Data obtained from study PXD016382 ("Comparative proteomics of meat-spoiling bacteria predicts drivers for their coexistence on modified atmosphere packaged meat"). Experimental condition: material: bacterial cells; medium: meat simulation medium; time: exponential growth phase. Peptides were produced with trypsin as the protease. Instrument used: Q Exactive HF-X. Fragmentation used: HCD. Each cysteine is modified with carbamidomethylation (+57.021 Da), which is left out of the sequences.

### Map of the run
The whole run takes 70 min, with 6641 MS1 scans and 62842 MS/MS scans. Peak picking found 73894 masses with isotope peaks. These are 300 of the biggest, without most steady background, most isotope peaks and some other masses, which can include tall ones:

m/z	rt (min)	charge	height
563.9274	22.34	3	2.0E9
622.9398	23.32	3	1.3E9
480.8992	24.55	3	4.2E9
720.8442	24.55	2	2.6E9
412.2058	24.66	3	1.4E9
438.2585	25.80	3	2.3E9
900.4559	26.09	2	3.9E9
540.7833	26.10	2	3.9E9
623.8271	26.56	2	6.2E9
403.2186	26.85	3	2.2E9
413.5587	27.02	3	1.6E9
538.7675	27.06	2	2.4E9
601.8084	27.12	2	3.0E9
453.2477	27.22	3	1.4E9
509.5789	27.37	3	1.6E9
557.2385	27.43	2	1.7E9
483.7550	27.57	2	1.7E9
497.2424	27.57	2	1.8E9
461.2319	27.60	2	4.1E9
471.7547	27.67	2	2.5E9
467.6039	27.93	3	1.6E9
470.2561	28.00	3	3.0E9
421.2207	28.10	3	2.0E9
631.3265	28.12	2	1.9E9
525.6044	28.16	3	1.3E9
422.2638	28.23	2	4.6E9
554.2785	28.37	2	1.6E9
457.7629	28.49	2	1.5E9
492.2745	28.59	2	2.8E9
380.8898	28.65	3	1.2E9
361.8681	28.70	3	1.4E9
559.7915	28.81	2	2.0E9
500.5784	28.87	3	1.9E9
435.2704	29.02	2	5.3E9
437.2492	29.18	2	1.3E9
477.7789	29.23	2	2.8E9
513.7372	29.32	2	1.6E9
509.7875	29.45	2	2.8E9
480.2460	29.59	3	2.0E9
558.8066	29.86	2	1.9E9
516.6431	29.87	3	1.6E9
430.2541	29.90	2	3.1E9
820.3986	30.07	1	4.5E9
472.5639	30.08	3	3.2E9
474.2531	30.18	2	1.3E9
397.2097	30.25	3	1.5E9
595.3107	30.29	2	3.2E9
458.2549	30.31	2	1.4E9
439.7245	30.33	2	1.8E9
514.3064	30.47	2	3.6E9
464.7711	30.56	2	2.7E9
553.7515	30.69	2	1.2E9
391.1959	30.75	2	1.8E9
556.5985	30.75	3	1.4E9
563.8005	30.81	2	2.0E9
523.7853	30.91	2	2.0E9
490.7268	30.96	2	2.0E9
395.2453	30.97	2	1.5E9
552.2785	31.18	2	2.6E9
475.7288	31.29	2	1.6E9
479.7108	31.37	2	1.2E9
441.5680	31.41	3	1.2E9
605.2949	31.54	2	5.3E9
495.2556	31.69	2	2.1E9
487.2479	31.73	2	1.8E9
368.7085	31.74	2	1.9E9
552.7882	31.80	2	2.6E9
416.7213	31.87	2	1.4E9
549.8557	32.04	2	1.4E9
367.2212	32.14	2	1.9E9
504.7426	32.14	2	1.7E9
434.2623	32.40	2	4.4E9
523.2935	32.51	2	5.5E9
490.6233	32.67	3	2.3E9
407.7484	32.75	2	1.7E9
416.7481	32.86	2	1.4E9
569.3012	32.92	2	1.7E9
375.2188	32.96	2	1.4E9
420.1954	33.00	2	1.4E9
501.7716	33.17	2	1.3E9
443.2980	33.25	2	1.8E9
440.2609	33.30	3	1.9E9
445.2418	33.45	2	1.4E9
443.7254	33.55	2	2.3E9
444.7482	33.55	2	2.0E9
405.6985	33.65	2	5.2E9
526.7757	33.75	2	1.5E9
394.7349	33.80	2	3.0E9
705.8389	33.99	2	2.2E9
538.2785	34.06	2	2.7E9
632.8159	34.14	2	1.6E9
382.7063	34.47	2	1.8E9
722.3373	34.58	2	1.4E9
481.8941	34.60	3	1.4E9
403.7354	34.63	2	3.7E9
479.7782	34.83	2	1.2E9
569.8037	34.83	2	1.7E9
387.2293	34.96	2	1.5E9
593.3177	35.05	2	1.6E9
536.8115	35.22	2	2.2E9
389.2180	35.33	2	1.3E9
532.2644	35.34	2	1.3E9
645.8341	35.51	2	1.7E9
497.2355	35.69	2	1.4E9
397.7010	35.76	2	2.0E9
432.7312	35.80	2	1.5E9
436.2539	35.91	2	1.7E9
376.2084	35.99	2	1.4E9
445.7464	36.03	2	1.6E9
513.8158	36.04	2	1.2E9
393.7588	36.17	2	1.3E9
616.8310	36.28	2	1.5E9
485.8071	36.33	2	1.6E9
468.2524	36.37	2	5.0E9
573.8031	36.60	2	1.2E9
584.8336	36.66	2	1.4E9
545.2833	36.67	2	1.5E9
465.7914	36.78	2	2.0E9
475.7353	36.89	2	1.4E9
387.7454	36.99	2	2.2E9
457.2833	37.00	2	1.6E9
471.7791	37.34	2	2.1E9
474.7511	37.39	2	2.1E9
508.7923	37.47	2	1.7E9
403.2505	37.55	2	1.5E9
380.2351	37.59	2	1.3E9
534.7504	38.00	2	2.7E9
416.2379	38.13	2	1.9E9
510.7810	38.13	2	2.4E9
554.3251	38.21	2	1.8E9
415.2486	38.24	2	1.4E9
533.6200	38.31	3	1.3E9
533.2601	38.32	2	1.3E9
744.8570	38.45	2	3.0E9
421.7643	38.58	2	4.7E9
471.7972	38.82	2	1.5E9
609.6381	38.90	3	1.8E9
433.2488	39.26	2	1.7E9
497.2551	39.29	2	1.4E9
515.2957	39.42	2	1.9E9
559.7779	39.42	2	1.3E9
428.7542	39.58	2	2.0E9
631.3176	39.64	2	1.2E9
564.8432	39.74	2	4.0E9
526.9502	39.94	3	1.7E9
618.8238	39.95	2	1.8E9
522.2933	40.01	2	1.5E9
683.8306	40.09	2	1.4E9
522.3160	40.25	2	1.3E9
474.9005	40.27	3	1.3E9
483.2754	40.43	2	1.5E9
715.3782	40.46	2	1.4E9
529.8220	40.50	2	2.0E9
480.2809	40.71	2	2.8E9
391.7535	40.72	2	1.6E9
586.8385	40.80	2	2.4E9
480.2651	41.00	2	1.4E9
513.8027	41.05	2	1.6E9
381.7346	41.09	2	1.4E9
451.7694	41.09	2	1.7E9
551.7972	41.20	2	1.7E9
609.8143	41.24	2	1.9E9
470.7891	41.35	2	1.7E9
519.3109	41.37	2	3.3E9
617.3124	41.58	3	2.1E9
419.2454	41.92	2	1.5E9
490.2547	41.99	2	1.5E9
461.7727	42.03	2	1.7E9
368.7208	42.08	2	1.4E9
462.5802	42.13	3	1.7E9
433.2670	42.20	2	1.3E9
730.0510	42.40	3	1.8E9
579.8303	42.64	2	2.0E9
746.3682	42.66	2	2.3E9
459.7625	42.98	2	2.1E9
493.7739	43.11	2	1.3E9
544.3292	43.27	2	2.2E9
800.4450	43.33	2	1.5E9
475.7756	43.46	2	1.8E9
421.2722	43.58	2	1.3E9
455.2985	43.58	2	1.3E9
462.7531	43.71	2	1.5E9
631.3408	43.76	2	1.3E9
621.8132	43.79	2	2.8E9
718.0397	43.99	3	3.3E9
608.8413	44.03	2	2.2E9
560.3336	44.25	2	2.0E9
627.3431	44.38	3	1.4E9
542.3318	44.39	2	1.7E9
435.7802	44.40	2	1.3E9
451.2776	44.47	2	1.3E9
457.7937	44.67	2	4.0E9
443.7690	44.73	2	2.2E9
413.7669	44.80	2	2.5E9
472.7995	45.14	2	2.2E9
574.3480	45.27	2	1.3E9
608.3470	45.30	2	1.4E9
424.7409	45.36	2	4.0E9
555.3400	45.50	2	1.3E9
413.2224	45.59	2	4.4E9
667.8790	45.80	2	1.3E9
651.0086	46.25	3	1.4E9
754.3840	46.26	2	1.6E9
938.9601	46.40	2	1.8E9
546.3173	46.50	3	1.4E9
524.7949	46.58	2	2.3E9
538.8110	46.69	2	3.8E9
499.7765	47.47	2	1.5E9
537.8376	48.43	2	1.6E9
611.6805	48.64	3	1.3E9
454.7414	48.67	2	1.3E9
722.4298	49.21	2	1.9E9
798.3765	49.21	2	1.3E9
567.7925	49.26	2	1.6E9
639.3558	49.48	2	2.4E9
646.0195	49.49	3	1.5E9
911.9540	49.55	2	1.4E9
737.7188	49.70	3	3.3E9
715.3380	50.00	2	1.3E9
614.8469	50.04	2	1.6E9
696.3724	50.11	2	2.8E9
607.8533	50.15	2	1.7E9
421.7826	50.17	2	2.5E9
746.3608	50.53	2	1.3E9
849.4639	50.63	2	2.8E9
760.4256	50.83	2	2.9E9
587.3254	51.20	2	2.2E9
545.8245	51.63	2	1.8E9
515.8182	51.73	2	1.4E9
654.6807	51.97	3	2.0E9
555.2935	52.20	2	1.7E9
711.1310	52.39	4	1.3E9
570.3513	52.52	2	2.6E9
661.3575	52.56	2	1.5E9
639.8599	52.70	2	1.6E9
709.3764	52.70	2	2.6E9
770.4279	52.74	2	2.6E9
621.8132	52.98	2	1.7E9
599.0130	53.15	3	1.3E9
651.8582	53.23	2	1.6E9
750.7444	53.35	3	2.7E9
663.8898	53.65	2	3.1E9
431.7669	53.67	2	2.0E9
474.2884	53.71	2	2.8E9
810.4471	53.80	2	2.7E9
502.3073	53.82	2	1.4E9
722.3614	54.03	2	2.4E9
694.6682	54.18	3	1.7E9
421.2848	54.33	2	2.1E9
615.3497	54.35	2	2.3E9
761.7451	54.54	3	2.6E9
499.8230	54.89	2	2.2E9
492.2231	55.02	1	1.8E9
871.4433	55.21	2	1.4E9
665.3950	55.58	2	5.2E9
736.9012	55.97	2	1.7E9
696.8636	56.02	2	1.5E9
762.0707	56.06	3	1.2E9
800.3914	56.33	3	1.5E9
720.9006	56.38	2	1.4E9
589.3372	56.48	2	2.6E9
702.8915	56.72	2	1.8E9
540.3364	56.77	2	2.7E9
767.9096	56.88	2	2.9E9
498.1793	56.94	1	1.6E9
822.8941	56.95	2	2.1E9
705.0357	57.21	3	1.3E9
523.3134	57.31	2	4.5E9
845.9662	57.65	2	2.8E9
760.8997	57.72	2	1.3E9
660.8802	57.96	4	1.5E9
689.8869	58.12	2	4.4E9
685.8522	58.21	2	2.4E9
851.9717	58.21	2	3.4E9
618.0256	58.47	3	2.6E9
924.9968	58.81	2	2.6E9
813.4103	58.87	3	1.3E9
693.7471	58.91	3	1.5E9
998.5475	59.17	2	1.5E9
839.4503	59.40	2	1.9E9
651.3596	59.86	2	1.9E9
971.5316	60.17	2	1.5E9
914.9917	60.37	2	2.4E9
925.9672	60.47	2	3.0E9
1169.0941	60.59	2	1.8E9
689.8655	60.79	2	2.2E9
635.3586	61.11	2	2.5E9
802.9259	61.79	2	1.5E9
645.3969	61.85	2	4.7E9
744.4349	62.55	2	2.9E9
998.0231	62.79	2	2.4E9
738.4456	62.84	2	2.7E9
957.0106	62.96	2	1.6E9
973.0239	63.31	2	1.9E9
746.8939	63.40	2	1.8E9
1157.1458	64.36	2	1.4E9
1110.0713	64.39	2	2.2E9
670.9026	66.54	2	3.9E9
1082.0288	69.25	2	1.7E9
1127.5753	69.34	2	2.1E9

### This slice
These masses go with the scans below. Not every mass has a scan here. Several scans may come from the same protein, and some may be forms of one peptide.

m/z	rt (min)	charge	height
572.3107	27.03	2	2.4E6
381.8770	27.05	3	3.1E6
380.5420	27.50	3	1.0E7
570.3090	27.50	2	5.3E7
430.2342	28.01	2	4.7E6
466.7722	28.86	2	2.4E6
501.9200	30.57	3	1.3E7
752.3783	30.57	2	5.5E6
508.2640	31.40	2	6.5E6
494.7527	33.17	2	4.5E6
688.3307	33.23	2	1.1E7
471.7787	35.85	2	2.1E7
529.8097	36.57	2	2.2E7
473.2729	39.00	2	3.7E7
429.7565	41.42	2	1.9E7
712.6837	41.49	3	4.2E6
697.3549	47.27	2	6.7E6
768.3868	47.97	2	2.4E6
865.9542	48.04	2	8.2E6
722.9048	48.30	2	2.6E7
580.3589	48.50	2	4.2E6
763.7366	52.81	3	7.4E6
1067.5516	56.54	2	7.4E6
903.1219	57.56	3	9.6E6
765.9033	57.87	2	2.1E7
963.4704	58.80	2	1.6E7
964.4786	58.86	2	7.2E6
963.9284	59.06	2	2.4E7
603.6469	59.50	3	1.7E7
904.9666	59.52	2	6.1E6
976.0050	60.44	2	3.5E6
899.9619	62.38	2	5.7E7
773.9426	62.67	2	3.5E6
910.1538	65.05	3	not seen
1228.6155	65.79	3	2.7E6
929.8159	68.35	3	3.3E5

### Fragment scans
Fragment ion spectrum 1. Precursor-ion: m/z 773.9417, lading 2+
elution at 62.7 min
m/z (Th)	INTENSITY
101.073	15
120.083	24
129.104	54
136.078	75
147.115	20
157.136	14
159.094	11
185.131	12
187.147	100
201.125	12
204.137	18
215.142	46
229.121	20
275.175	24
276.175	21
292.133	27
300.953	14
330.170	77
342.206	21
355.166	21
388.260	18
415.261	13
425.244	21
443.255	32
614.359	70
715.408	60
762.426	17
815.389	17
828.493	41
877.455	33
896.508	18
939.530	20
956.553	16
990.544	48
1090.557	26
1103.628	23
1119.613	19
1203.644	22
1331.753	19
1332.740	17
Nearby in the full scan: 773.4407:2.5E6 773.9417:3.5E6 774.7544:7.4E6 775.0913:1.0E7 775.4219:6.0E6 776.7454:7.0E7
Peptide call: TIDLLLDTCLLAGK picked at isotope +1
How sure: 0.99
Runners-up: nothing close
Peak identities:
* 129.104 = y_1-H2O
* 147.115 = y_1
* 157.136 = internal LA-CO
* 185.131 = internal LA
* 187.147 = a_2
* 201.125 = internal ID-CO
* 204.137 = y_2
* 215.142 = b_2
* 229.121 = internal ID
* 275.175 = y_3
* 330.170 = b_3
* 342.206 = internal IDL
* 388.260 = y_4
* 415.261 = a_4
* 425.244 = b_4-H2O
* 443.255 = b_4
* 762.426 = y_7
* 877.455 = y_8
* 990.544 = y_9
* 1103.628 = y_10
* 1331.753 = y_12

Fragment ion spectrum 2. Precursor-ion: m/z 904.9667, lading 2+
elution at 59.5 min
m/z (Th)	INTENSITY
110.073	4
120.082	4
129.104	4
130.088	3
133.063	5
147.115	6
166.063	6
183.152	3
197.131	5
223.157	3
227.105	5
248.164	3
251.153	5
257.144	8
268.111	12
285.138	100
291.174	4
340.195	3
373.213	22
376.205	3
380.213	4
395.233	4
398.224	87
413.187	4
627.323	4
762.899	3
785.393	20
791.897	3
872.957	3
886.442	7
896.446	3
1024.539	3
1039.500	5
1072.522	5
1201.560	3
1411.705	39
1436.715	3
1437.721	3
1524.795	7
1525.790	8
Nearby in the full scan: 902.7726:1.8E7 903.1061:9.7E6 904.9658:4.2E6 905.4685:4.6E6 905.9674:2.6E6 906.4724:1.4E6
Peptide call: FHLPIEWTPWEPEK
How sure: 0.99
Runners-up: nothing close
Peak identities:
* 110.073 = H immonium
* 120.082 = F immonium
* 129.104 = y_1-H2O
* 130.088 = y_1-NH3
* 147.115 = y_1
* 223.157 = internal HL-CO
* 227.105 = internal EP
* 251.153 = internal HL
* 257.144 = a_2
* 285.138 = b_2
* 373.213 = y_3
* 380.213 = b_3-H2O
* 398.224 = b_3
* 413.187 = internal PWE
* 627.323 = internal PIEWT
* 762.899 = y_12^2
* 785.393 = y_6
* 886.442 = y_7
* 896.446 = prec-NH3^2
* 1024.539 = b_8
* 1072.522 = y_8
* 1201.560 = y_9
* 1411.705 = y_11
* 1436.715 = b_11
* 1437.721 = b_11 iso1
* 1524.795 = y_12
* 1525.790 = y_12 iso1

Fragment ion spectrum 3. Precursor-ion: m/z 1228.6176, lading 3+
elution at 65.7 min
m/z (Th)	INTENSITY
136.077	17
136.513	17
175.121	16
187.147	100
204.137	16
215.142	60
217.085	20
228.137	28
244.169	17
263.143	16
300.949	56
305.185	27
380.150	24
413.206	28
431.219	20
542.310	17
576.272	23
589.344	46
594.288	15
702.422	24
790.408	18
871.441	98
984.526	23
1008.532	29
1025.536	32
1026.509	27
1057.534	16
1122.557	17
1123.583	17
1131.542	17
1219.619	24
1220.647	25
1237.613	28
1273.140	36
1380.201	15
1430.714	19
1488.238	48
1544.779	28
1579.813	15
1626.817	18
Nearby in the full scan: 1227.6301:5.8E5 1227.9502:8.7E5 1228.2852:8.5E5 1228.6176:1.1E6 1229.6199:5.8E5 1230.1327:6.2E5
Peptide call: TLSEYLDTTLAIVDQHVDEN(deam)GEESGYVIGNITGK picked at isotope +2
How sure: 0.55
Runners-up: none of these (prob. 0.45)
Peak identities:
* 136.077 = Y immonium
* 187.147 = a_2
* 204.137 = y_2
* 215.142 = b_2
* 305.185 = y_3
* 380.150 = internal SEY
* 413.206 = b_4-H2O
* 431.219 = b_4
* 576.272 = b_5-H2O
* 589.344 = y_6
* 594.288 = b_5
* 702.422 = y_7
* 1131.542 = y_21^2
* 1220.647 = y_12-NH3
* 1237.613 = y_23^2
* 1273.140 = y_24^2
* 1380.201 = y_26^2
* 1430.714 = y_27^2
* 1488.238 = y_28^2
* 1544.779 = y_29^2

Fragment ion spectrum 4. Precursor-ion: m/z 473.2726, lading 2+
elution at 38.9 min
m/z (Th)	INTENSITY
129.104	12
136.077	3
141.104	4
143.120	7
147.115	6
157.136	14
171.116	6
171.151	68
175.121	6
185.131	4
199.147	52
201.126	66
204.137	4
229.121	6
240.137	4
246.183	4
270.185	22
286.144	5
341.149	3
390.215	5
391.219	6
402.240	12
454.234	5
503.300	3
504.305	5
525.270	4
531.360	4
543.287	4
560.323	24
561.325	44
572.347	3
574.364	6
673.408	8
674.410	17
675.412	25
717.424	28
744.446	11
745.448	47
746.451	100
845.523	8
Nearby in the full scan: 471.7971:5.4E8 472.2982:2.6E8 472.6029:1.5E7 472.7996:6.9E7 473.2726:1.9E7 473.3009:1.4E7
Peptide call: DIGEATIVK
How sure: 0.98
Runners-up: nothing close
Peak identities:
* 129.104 = y_1-H2O
* 147.115 = y_1
* 201.126 = a_2
* 229.121 = b_2
* 246.183 = y_2
* 286.144 = b_3
* 531.360 = y_5
* 717.424 = y_7
Another precursor seems to contribute: VVAIGISQR, 2+, precursor 471.80. Ions: y_1 175.121, b_2 199.147, b_3 270.185, y_3 390.215, y_4 503.300, y_5 560.323, y_6 673.408, y_7 744.446

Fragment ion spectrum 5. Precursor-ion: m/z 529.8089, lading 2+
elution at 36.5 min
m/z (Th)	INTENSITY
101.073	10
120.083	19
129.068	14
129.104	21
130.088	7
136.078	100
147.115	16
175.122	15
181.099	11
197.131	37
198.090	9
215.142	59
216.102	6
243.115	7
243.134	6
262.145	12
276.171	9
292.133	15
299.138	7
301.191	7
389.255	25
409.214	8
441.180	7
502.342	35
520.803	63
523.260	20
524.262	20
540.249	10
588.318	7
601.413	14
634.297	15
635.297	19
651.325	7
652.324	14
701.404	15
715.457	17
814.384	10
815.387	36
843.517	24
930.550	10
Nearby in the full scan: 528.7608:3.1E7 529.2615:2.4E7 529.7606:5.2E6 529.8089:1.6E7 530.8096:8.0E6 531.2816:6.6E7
Peptide call: QSGANVILTR
How sure: 0.99
Runners-up: nothing close
Peak identities:
* 101.073 = a_1
* 175.122 = y_1
* 198.090 = b_2-H2O
* 216.102 = b_2
* 276.171 = y_2
* 389.255 = y_3
* 441.180 = b_5-NH3
* 502.342 = y_4
* 520.803 = prec-H2O^2
* 540.249 = b_6-NH3
* 601.413 = y_5
* 715.457 = y_6
* 843.517 = y_8
* 930.550 = y_9

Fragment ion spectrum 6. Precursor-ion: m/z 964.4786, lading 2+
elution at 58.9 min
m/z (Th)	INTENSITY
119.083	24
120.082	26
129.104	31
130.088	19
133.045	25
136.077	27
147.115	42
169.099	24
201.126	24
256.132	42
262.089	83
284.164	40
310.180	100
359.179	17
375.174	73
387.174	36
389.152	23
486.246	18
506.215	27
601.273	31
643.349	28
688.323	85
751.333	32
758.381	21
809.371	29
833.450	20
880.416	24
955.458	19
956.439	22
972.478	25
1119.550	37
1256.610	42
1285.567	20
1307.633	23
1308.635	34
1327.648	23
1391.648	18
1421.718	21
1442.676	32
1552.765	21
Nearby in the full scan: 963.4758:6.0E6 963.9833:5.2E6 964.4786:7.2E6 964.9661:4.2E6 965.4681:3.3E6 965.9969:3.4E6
Peptide call: TCIMIDDMINTGETLAK picked at isotope +2
How sure: 0.80
Runners-up: none of these (prob. 0.20)
Peak identities:
* 129.104 = y_1-H2O
* 130.088 = y_1-NH3
* 133.045 = C(cam) immonium
* 147.115 = y_1
* 201.126 = y_2-NH3
* 262.089 = b_2
* 359.179 = internal MIN
* 375.174 = b_3
* 506.215 = b_4
* 833.450 = y_8
* 1307.633 = y_12
* 1308.635 = y_12 iso1

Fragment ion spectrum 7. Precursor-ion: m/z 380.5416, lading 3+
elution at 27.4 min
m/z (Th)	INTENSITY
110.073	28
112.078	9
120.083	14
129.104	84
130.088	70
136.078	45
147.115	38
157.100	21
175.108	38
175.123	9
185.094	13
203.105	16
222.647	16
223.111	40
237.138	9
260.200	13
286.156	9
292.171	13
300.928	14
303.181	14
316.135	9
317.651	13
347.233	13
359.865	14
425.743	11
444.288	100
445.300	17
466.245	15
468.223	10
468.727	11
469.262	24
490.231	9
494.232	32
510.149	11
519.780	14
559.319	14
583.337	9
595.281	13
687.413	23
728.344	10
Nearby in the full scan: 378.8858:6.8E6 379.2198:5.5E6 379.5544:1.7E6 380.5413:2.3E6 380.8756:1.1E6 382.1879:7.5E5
Peptide call: TTSYKDPSLK
How sure: 0.99
Runners-up: nothing close
Peak identities:
* 129.104 = y_1-H2O
* 130.088 = y_1-NH3
* 136.078 = Y immonium
* 147.115 = y_1
* 175.108 = a_2
* 185.094 = b_2-H2O
* 203.105 = b_2
* 222.647 = y_4^2
* 260.200 = y_2
* 292.171 = internal YK
* 347.233 = y_3
* 425.743 = y_7^2
* 444.288 = y_4
* 469.262 = y_8^2
* 494.232 = internal SYKD
* 519.780 = y_9^2
* 559.319 = y_5
* 687.413 = y_6

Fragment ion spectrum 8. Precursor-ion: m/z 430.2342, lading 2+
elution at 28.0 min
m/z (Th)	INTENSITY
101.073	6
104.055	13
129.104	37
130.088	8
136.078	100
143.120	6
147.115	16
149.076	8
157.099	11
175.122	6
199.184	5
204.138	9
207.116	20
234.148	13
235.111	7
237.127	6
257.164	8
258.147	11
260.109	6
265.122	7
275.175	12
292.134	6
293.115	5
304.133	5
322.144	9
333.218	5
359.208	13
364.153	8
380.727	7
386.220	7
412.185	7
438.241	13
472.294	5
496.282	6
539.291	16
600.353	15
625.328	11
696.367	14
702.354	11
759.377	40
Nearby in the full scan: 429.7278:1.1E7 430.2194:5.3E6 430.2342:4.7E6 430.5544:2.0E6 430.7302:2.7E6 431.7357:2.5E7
Peptide call: MQQIPSR
How sure: 0.90
Runners-up: nothing close
Peak identities:
* 101.073 = Q immonium
* 104.055 = M immonium
* 175.122 = y_1
* 260.109 = b_2
* 359.208 = y_3
* 472.294 = y_4
* 600.353 = y_5
Another precursor seems to contribute: VGYTYQK, 2+, precursor 429.73. Ions: y_1 147.115, b_2 157.099, y_2 275.175, y_3 438.241, y_4 539.291, y_5 702.354, y_6 759.377

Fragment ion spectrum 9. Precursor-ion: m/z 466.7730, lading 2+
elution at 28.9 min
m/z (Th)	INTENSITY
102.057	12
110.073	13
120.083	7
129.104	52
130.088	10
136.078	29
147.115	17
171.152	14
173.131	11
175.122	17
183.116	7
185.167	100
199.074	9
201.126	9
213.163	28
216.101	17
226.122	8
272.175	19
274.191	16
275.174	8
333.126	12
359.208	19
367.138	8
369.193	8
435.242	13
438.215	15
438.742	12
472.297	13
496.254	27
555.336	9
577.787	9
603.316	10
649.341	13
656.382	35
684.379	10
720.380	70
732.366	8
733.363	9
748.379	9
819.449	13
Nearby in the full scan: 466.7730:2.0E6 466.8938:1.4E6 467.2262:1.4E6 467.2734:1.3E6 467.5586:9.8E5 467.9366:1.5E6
Peptide call: LVANM(ox)IQK
How sure: 0.99
Runners-up: nothing close
Peak identities:
* 129.104 = y_1-H2O
* 130.088 = y_1-NH3
* 147.115 = y_1
* 185.167 = a_2
* 213.163 = b_2
* 275.174 = y_2
* 333.126 = internal ANM(ox)
* 649.341 = y_5
* 656.382 = y_6-CH4SO
* 720.380 = y_6
* 819.449 = y_7

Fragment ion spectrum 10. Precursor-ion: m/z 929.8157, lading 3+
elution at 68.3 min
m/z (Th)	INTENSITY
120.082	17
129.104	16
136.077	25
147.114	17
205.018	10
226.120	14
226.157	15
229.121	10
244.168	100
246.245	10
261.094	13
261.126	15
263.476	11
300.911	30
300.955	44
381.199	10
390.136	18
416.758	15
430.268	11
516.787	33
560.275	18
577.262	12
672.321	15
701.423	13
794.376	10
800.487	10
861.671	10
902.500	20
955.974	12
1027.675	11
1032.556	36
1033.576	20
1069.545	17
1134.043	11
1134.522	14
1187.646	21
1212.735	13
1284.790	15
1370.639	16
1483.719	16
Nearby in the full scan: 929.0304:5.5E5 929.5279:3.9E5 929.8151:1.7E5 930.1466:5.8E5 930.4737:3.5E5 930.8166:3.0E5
Peptide call: unassigned

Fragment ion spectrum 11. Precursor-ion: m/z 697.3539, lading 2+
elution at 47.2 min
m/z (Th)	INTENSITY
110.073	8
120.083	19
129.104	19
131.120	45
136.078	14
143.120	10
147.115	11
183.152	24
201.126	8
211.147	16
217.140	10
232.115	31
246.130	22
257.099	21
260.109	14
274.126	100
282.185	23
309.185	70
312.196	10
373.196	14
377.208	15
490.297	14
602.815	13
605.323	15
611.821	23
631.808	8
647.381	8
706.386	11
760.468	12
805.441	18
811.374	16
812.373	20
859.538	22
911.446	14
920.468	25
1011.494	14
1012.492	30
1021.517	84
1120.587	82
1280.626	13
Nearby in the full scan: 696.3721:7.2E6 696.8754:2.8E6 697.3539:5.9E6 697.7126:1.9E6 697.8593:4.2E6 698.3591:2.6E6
Peptide call: ICVTDSIDLTEK
How sure: 0.90
Runners-up: nothing close
Peak identities:
* 129.104 = y_1-H2O
* 147.115 = y_1
* 201.126 = internal VT
* 232.115 = internal CV-CO
* 246.130 = a_2
* 260.109 = internal CV
* 274.126 = b_2
* 373.196 = b_3
* 377.208 = y_3
* 490.297 = y_4
* 605.323 = y_5
* 631.808 = y_11-H2O^2
* 805.441 = y_7
* 920.468 = y_8
* 1021.517 = y_9
* 1120.587 = y_10
* 1280.626 = y_11

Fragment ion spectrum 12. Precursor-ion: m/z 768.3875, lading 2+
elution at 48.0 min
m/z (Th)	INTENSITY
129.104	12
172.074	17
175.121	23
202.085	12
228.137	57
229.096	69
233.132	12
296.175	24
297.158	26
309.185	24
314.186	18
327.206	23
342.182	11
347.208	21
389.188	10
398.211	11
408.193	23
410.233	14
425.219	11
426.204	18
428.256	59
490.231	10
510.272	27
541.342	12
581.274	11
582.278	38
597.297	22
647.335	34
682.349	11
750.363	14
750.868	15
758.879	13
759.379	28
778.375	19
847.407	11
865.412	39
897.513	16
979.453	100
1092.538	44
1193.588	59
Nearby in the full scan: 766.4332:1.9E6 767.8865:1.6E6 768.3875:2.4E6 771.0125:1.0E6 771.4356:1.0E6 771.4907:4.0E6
Peptide call: none found

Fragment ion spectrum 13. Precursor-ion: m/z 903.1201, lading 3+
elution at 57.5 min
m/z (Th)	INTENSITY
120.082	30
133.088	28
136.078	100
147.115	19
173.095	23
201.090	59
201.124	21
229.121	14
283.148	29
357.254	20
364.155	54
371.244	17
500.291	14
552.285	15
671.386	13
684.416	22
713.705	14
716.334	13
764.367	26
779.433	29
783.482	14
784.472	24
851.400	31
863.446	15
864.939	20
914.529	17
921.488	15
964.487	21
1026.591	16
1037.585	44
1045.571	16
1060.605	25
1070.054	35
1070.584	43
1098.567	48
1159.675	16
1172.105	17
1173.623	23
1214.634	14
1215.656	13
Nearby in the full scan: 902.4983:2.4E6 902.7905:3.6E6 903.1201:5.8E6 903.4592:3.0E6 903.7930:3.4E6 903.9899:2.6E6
Peptide call: EVYACASHGLFSAN(deam)ATEILENAPIK picked at isotope +1
How sure: 0.55
Runners-up: none of these (prob. 0.45)
Peak identities:
* 120.082 = F immonium
* 136.078 = Y immonium
* 147.115 = y_1
* 201.124 = a_2
* 229.121 = b_2
* 357.254 = y_3
* 671.386 = y_6
* 784.472 = y_7
* 1026.591 = y_9

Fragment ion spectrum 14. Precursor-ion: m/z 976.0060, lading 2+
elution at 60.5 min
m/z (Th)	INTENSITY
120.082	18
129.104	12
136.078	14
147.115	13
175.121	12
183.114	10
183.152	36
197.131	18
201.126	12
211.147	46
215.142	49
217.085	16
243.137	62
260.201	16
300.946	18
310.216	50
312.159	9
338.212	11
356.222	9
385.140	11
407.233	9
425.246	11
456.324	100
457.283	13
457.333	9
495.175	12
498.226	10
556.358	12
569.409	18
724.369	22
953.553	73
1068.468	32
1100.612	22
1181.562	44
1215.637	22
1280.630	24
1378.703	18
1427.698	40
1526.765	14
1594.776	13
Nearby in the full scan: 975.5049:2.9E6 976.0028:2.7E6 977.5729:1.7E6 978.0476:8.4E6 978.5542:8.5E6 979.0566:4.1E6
Peptide call: unidentified

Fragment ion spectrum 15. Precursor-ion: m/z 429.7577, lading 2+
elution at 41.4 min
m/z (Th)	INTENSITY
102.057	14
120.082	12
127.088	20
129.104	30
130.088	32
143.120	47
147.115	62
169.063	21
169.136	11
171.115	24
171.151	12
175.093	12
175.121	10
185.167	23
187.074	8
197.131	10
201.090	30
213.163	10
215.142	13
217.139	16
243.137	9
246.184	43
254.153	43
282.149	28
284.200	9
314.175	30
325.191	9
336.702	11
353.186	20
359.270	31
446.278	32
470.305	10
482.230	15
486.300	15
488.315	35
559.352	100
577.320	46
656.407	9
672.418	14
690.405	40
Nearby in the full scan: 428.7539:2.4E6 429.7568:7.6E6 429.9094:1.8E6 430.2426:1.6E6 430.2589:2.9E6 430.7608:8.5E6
Peptide call: EGIAEIVK
How sure: 0.99
Runners-up: nothing close
Peak identities:
* 102.057 = a_1
* 129.104 = y_1-H2O
* 130.088 = y_1-NH3
* 143.120 = internal GI-CO
* 147.115 = y_1
* 169.063 = b_2-H2O
* 171.115 = internal GI
* 185.167 = internal IV-CO
* 187.074 = b_2
* 201.090 = internal AE
* 213.163 = internal IV
* 215.142 = internal EI-CO
* 243.137 = internal EI
* 246.184 = y_2
* 282.149 = b_3-H2O
* 314.175 = internal IAE
* 353.186 = b_4-H2O
* 359.270 = y_3
* 470.305 = y_4-H2O
* 482.230 = b_5-H2O
* 488.315 = y_4
* 559.352 = y_5

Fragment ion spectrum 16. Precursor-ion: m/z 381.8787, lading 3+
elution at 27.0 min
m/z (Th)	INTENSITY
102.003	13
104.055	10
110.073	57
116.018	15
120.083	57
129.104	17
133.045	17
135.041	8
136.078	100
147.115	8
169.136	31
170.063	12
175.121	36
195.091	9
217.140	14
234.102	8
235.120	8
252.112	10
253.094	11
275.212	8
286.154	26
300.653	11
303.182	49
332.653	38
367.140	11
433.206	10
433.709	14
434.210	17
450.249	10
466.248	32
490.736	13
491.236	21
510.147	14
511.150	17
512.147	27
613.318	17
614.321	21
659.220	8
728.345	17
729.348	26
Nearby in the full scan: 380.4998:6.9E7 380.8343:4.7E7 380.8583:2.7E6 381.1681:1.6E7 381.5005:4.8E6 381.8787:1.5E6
Peptide call: LMAAMVHDKK
How sure: 0.90
Runners-up: nothing close
Peak identities:
* 104.055 = M immonium
* 110.073 = H immonium
* 147.115 = y_1
* 217.140 = a_2
* 275.212 = y_2
* 450.249 = y_8^2
* 490.736 = b_9-NH3^2

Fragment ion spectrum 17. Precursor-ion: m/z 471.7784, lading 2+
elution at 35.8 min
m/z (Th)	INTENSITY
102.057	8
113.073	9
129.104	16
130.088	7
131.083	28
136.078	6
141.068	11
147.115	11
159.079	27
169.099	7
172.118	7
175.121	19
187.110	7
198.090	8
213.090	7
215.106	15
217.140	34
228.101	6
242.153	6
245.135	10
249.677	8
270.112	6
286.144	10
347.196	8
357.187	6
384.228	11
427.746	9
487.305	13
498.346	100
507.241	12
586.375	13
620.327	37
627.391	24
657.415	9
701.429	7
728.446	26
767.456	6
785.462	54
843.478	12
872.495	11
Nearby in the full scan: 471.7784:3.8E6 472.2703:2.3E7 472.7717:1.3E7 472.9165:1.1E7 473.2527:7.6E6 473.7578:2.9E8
Peptide call: VDAAVVNVR
How sure: 0.99
Runners-up: nothing close
Peak identities:
* 175.121 = y_1
* 187.110 = a_2
* 215.106 = b_2
* 286.144 = b_3
* 487.305 = y_4
* 586.375 = y_5
* 657.415 = y_6
* 728.446 = y_7
* 843.478 = y_8
Another precursor seems to contribute: ASGTEPLLR, 2+, precursor 472.27. Ions: b_2 159.079, y_4 498.346, y_5 627.391, y_7 785.462, y_8 872.495

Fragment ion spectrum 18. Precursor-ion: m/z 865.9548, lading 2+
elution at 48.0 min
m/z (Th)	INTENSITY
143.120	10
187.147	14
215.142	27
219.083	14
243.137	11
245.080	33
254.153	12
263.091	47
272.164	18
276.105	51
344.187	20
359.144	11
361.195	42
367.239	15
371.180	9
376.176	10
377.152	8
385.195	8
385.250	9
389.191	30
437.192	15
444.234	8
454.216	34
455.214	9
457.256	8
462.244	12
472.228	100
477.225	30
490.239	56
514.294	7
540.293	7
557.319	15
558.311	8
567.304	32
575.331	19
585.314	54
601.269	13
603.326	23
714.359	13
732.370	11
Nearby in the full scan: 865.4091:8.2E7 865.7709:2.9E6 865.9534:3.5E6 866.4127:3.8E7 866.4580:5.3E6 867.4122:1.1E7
Peptide call: LSGEVSDLQLENADLK
How sure: 0.60
Runners-up: none of these (prob. 0.40)
Peak identities: no ion series assigned

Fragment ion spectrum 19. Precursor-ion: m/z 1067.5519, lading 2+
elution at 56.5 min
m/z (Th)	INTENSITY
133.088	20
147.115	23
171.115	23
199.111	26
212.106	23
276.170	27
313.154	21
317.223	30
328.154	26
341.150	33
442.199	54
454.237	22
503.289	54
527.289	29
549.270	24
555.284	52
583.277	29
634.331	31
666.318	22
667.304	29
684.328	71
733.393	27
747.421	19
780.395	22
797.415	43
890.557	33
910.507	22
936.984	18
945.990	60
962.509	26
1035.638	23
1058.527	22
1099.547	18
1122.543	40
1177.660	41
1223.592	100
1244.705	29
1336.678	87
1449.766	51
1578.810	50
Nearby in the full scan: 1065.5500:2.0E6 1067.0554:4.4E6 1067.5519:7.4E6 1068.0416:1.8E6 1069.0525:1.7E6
Peptide call: TPENLEIITCSQLMGEGIK picked at isotope +1
How sure: 0.99
Runners-up: nothing close
Peak identities:
* 147.115 = y_1
* 171.115 = a_2
* 199.111 = b_2
* 317.223 = y_3
* 328.154 = b_3
* 341.150 = internal PEN
* 442.199 = b_4
* 454.237 = internal PENL
* 503.289 = y_5
* 527.289 = a_5
* 555.284 = b_5
* 583.277 = internal PENLE
* 634.331 = y_6
* 666.318 = b_6-H2O
* 667.304 = b_6-NH3
* 684.328 = b_6
* 747.421 = y_7
* 780.395 = b_7-NH3
* 797.415 = b_7
* 910.507 = b_8
* 962.509 = y_9
* 1058.527 = prec-NH3^2
* 1122.543 = y_10
* 1223.592 = y_11
* 1336.678 = y_12
* 1449.766 = y_13
* 1578.810 = y_14

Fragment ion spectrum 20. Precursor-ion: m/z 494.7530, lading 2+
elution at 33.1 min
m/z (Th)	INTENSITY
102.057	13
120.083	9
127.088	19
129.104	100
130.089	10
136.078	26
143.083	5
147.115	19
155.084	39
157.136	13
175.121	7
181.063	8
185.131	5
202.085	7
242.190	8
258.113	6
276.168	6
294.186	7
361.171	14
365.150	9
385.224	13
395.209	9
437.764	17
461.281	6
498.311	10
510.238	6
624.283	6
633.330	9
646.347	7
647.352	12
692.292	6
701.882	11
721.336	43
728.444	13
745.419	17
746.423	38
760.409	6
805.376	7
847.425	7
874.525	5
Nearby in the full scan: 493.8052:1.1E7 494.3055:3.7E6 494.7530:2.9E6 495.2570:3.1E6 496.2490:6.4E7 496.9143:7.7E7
Peptide call: GPLPNN(deam)GYR
How sure: 0.98
Runners-up: nothing close
Peak identities:
* 127.088 = a_2
* 136.078 = Y immonium
* 155.084 = b_2
* 175.121 = y_1
* 361.171 = y_6^2
* 395.209 = y_3
* 510.238 = y_4
* 624.283 = y_5
* 721.336 = y_6

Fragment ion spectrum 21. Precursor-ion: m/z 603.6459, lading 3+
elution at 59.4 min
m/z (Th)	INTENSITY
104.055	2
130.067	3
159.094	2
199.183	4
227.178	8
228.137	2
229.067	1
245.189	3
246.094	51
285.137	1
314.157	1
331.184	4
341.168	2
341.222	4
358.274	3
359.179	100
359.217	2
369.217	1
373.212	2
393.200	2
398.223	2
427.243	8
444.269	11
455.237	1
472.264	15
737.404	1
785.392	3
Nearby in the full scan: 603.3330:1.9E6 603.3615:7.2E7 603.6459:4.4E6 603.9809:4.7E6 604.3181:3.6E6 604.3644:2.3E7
Same neutral mass as scan 2, in a different charge state and at about the same time. Shared peaks include that scan's b_2, b_3, y_3 and y_6.
Peptide call: FHLPIEWTPWEPEK
How sure: 0.90
Runners-up: nothing close
Peak identities:
* 159.094 = W immonium
* 285.137 = b_2
* 373.212 = y_3
* 393.200 = y_6^2
* 398.223 = b_3
* 737.404 = b_6
* 785.392 = y_6

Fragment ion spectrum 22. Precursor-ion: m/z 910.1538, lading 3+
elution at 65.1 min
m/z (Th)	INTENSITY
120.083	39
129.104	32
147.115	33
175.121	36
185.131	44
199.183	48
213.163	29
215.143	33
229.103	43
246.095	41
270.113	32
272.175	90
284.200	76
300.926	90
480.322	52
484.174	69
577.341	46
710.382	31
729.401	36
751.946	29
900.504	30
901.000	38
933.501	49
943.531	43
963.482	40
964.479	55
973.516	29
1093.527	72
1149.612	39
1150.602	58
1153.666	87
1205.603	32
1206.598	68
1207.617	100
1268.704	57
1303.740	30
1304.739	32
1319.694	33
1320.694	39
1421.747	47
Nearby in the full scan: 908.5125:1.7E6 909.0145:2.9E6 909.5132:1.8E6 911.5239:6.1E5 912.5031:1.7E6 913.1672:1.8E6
Peptide call: NMVGTFSQPDGVLIDPLTLNTLEPR picked at isotope +1
How sure: 0.90
Runners-up: nothing close
Peak identities:
* 120.083 = F immonium
* 175.121 = y_1
* 246.095 = b_2
* 270.113 = internal PDG
* 272.175 = y_2
* 577.341 = y_10^2
* 729.401 = y_6
* 943.531 = y_8
* 1153.666 = y_10
* 1268.704 = y_11

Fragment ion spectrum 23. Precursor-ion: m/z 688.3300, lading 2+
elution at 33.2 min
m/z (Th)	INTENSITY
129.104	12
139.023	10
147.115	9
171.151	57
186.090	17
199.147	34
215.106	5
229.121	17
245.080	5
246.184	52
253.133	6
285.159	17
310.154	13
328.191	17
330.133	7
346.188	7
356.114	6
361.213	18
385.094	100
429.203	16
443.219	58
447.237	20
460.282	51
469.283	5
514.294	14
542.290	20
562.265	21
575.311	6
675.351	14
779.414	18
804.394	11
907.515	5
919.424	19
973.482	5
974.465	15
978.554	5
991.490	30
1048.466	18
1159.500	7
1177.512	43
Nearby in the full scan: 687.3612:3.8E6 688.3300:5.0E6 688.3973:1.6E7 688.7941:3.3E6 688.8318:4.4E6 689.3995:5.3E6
Peptide call: VVEEDELDTGNR
How sure: 0.99
Runners-up: nothing close
Peak identities:
* 171.151 = a_2
* 199.147 = b_2
* 328.191 = b_3
* 346.188 = y_3
* 447.237 = y_4
* 562.265 = y_5
* 675.351 = y_6
* 804.394 = y_7
* 919.424 = y_8
* 1048.466 = y_9
* 1159.500 = y_10-H2O
* 1177.512 = y_10

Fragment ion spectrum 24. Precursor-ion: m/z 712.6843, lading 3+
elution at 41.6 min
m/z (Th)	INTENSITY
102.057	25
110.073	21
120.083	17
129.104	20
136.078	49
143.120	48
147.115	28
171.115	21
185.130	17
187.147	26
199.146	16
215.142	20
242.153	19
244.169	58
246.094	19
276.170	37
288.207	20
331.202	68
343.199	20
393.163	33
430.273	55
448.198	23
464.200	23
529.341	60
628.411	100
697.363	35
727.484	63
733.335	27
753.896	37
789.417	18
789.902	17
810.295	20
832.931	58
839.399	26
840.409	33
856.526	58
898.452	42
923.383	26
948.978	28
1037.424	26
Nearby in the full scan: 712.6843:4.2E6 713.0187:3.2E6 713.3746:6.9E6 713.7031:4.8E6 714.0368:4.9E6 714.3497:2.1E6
Peptide call: YYHECGLNNEEVVVVSPK
How sure: 0.99
Runners-up: nothing close
Peak identities:
* 102.057 = E immonium
* 110.073 = H immonium
* 129.104 = y_1-H2O
* 136.078 = Y immonium
* 143.120 = internal GL-CO
* 147.115 = y_1
* 171.115 = internal GL
* 199.146 = internal VV
* 244.169 = y_2
* 331.202 = y_3
* 430.273 = y_4
* 464.200 = b_3
* 529.341 = y_5
* 628.411 = y_6
* 727.484 = y_7
* 810.295 = b_6
* 856.526 = y_8
* 923.383 = b_7
* 1037.424 = b_8

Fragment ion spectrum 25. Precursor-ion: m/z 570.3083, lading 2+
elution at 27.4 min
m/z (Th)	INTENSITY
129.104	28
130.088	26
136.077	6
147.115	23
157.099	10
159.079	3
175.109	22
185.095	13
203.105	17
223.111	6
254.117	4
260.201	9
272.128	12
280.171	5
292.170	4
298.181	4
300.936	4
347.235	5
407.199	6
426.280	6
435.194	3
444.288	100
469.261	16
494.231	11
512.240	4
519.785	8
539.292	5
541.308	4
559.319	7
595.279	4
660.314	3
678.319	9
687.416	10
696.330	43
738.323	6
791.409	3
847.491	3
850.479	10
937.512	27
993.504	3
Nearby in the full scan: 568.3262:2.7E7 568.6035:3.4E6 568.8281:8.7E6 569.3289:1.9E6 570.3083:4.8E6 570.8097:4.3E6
Same neutral mass as scan 7, at another charge and at about the same time. The peaks in common include scan 7's y_1, y_2, y_3, y_4, y_5, y_6, y_8^2 and y_9^2.
Peptide call: TTSYKDPSLK
How sure: 0.99
Runners-up: nothing close
Peak identities:
* 129.104 = y_1-H2O
* 130.088 = y_1-NH3
* 136.077 = Y immonium
* 147.115 = y_1
* 175.109 = a_2
* 185.095 = b_2-H2O
* 203.105 = b_2
* 260.201 = y_2
* 272.128 = b_3-H2O
* 280.171 = internal PSL-H2O
* 292.170 = internal YK
* 298.181 = internal PSL
* 347.235 = y_3
* 407.199 = internal YKD
* 426.280 = y_4-H2O
* 435.194 = b_4-H2O
* 444.288 = y_4
* 469.261 = y_8^2
* 494.231 = internal SYKD
* 519.785 = y_9^2
* 541.308 = y_5-H2O
* 559.319 = y_5
* 678.319 = b_6-H2O
* 687.416 = y_6
* 696.330 = b_6
* 850.479 = y_7
* 937.512 = y_8
* 993.504 = b_9

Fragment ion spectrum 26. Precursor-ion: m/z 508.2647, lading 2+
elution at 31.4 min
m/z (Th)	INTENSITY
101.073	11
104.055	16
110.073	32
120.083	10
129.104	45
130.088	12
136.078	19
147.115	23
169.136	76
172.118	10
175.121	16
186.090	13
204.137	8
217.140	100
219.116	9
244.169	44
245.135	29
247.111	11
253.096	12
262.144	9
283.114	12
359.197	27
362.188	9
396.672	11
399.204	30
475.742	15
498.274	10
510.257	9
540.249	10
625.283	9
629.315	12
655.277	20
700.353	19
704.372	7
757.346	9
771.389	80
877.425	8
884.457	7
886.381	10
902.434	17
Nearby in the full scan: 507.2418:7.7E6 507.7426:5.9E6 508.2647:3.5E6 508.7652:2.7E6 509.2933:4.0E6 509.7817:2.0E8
Peptide call: LMAAMVHDK
How sure: 0.99
Runners-up: nothing close
Peak identities:
* 104.055 = M immonium
* 110.073 = H immonium
* 129.104 = y_1-H2O
* 130.088 = y_1-NH3
* 147.115 = y_1
* 217.140 = a_2
* 245.135 = b_2
* 253.096 = internal HD
* 262.144 = y_2
* 399.204 = y_3
* 498.274 = y_4
* 629.315 = y_5
* 700.353 = y_6
* 771.389 = y_7
* 902.434 = y_8

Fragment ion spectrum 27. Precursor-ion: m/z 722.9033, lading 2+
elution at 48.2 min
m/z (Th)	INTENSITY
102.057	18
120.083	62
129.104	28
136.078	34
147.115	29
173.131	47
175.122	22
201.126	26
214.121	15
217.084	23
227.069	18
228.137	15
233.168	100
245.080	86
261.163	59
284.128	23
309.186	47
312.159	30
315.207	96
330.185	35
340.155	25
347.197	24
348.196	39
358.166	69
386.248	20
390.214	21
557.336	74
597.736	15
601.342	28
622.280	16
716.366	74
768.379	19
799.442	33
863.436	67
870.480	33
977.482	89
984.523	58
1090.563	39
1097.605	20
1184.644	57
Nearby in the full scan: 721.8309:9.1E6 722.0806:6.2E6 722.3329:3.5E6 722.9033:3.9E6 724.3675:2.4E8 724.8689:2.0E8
Peptide call: IFSLNANQPLAEK
How sure: 0.99
Runners-up: nothing close
Peak identities:
* 102.057 = E immonium
* 120.083 = F immonium
* 129.104 = y_1-H2O
* 147.115 = y_1
* 233.168 = a_2
* 261.163 = b_2
* 330.185 = b_3-H2O
* 347.197 = y_3
* 348.196 = b_3
* 557.336 = y_5
* 799.442 = y_7
* 870.480 = y_8
* 984.523 = y_9
* 1097.605 = y_10
* 1184.644 = y_11

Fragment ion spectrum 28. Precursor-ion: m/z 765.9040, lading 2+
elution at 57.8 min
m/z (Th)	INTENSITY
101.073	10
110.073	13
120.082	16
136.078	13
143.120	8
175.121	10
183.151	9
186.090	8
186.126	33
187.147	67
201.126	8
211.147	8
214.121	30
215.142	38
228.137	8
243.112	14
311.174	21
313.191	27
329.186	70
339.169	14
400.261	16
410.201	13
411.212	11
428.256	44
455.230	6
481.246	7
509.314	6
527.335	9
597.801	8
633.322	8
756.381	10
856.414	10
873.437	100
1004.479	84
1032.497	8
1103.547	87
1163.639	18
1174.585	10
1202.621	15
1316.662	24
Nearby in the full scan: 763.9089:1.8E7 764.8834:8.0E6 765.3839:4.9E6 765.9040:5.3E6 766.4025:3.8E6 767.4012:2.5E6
Peptide call: TINVVMPYFGYAR
How sure: 0.99
Runners-up: nothing close
Peak identities:
* 120.082 = F immonium
* 136.078 = Y immonium
* 175.121 = y_1
* 186.126 = internal NV-CO
* 187.147 = a_2
* 214.121 = internal NV
* 215.142 = b_2
* 228.137 = internal IN
* 311.174 = b_3-H2O
* 313.191 = internal NVV
* 329.186 = b_3
* 400.261 = a_4
* 428.256 = b_4
* 509.314 = b_5-H2O
* 856.414 = y_7-NH3
* 873.437 = y_7
* 1004.479 = y_8
* 1103.547 = y_9
* 1202.621 = y_10
* 1316.662 = y_11

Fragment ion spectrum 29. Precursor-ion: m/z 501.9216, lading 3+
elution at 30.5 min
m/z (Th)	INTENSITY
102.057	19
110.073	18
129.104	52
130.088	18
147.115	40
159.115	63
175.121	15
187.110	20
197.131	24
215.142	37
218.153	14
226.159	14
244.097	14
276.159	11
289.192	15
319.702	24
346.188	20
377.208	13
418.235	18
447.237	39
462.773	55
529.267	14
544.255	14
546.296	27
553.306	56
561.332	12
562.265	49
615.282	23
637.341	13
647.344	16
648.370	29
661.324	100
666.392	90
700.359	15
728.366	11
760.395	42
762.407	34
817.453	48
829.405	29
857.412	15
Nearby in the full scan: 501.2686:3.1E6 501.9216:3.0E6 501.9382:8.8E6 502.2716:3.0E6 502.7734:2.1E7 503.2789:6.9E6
Relative to scan 23, the neutral mass is about 128.10 Da heavier. The peaks in common include that scan's y_3, y_4 and y_5.
Peptide call: KVVEEDELDTGNR
How sure: 0.99
Runners-up: nothing close
Peak identities:
* 102.057 = E immonium
* 175.121 = y_1
* 346.188 = y_3
* 447.237 = y_4
* 529.267 = b_9^2
* 544.255 = y_5-H2O
* 562.265 = y_5
* 700.359 = b_6
* 829.405 = b_7
Another precursor seems to contribute: EINSIATEK, 2+, precursor 502.77. Ions: y_1 147.115, y_2 276.159, y_3 377.208, y_5 561.332, y_6 648.370, y_7 762.407

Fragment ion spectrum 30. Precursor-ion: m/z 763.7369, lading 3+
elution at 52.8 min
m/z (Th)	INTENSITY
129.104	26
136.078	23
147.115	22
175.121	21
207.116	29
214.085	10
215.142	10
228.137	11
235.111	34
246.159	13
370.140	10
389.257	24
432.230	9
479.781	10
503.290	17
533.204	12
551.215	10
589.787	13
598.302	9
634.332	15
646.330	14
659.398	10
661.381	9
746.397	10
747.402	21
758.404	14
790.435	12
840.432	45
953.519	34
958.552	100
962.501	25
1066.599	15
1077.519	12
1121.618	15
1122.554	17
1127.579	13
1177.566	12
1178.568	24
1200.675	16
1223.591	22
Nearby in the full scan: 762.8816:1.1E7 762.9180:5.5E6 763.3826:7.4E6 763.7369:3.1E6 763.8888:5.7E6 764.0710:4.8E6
Peptide call: RTPENLEIITCSQLMGEGIK
How sure: 0.90
Runners-up: nothing close
Peak identities:
* 129.104 = y_1-H2O
* 147.115 = y_1
* 503.290 = y_5
* 598.302 = b_5
* 634.332 = y_6
* 840.432 = b_7
* 953.519 = b_8
* 962.501 = y_9
* 1066.599 = b_9
* 1122.554 = y_10
* 1223.591 = y_11

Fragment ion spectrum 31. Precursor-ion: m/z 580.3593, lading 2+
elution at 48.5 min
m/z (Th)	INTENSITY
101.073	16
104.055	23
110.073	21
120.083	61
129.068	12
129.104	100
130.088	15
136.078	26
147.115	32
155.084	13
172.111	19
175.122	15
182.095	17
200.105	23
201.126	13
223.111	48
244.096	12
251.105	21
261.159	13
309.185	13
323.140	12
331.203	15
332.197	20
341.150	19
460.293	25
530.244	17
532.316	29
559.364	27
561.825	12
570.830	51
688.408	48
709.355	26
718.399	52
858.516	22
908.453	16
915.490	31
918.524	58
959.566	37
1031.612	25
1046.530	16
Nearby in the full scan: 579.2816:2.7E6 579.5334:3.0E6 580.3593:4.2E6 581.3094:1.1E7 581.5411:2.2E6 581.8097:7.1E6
Peptide call: KIDLTELSIK
How sure: 0.80
Runners-up: none of these (prob. 0.20)
Peak identities:
* 130.088 = y_1-NH3
* 147.115 = y_1
* 918.524 = y_8
* 1031.612 = y_9

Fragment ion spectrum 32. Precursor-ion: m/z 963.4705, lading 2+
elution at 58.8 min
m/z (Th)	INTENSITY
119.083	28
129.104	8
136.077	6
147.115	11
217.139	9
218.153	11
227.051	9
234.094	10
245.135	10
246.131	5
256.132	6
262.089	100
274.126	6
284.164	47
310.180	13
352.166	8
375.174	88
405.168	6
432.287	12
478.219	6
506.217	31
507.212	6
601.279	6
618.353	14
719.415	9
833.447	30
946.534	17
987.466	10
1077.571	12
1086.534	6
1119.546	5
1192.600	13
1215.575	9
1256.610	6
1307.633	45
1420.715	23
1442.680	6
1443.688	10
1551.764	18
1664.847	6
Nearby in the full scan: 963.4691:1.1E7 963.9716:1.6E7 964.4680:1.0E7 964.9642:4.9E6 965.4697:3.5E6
Peptide call: TCIMIDDMINTGETLAK
How sure: 0.99
Runners-up: nothing close
Peak identities:
* 129.104 = y_1-H2O
* 147.115 = y_1
* 217.139 = internal IM-CO
* 218.153 = y_2
* 234.094 = a_2
* 245.135 = internal IM
* 246.131 = internal CI-CO
* 262.089 = b_2
* 274.126 = internal CI
* 375.174 = b_3
* 405.168 = internal CIM
* 432.287 = y_4
* 478.219 = a_4
* 506.217 = b_4
* 618.353 = y_6
* 833.447 = y_8
* 946.534 = y_9
* 1077.571 = y_10
* 1192.600 = y_11
* 1307.633 = y_12
* 1420.715 = y_13
* 1551.764 = y_14
* 1664.847 = y_15

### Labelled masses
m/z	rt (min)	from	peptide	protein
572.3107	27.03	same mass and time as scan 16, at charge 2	LMAAMVHDKK	aroB
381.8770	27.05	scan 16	LMAAMVHDKK	aroB
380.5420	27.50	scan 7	TTSYKDPSLK	prs
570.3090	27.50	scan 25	TTSYKDPSLK	prs
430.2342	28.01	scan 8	MQQIPSR	Threonine/serine exporter family protein (A0AAW9JZW5)
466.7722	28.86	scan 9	LVANM(ox)IQK	prs
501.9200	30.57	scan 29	KVVEEDELDTGNR	aroB
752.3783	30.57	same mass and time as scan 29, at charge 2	KVVEEDELDTGNR	aroB
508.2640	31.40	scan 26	LMAAMVHDK	aroB
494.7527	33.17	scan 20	GPLPNN(deam)GYR	N-acetylmuramoyl-L-alanine amidase (A0AAW9JZD9)
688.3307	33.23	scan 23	VVEEDELDTGNR	aroB
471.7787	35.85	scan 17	VDAAVVNVR	N-acetylmuramoyl-L-alanine amidase (A0AAW9JZD9)
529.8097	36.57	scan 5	QSGANVILTR	N-acetylmuramoyl-L-alanine amidase (A0AAW9JZD9)
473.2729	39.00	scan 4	DIGEATIVK	aroB
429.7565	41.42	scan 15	EGIAEIVK	aroB
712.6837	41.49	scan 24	YYHECGLNNEEVVVVSPK	prs
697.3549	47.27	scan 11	ICVTDSIDLTEK	prs
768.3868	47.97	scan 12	unlabelled	-
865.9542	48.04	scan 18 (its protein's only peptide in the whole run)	LSGEVSDLQLENADLK (uncertain)	Uncharacterized protein (Q84EC4), if the peptide is right (rests on one peptide)
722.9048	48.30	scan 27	IFSLNANQPLAEK	prs
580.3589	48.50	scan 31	KIDLTELSIK (uncertain)	Threonine/serine exporter family protein (A0AAW9JZW5), if the peptide is right
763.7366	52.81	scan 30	RTPENLEIITCSQLMGEGIK	prs
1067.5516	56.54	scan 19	TPENLEIITCSQLMGEGIK picked at isotope +1	prs
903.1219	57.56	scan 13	EVYACASHGLFSAN(deam)ATEILENAPIK picked at isotope +1 (uncertain)	prs, if the peptide is right
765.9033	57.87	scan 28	TINVVMPYFGYAR	prs
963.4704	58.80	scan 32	TCIMIDDMINTGETLAK	prs
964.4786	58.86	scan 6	TCIMIDDMINTGETLAK picked at isotope +2 (uncertain)	prs, if the peptide is right
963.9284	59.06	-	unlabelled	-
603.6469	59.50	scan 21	FHLPIEWTPWEPEK	aroB
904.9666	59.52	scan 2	FHLPIEWTPWEPEK	aroB
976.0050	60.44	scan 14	unlabelled	-
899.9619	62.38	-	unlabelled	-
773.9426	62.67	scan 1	TIDLLLDTCLLAGK picked at isotope +1	Threonine/serine exporter family protein (A0AAW9JZW5)
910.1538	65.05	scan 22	NMVGTFSQPDGVLIDPLTLNTLEPR picked at isotope +1	aroB
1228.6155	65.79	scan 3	TLSEYLDTTLAIVDQHVDEN(deam)GEESGYVIGNITGK picked at isotope +2 (uncertain)	prs, if the peptide is right
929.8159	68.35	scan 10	unlabelled	-

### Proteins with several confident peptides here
- Scans 1 and 8: 2 peptides of Threonine/serine exporter family protein (RAK27_03475, A0AAW9JZW5). These scans cover residues 5-18 and 67-73 of its 250 residues. Scan 31 may belong here too.
- Scans 2, 4, 15, 16, 21, 22, 23, 26 and 29: 8 peptides of 3-dehydroquinate synthase (aroB, A0AAW9K1I0). These scans cover residues 152-176, 180-187, 226-238, 298-321 and 334-342 of its 355 residues.
- Scans 5, 17 and 20: 3 peptides of N-acetylmuramoyl-L-alanine amidase (RAK27_05010, A0AAW9JZD9). These scans cover residues 40-48, 304-313 and 376-384 of its 438 residues.
- Scans 7, 9, 11, 19, 24, 25, 27, 28, 30 and 32: 9 peptides of Putative ribose-phosphate pyrophosphokinase (prs, A0AAW9K5U8). These scans cover residues 2-24, 90-102, 117-124, 160-177, 220-236 and 274-305 of its 319 residues. Scans 3, 6 and 13 may belong here too.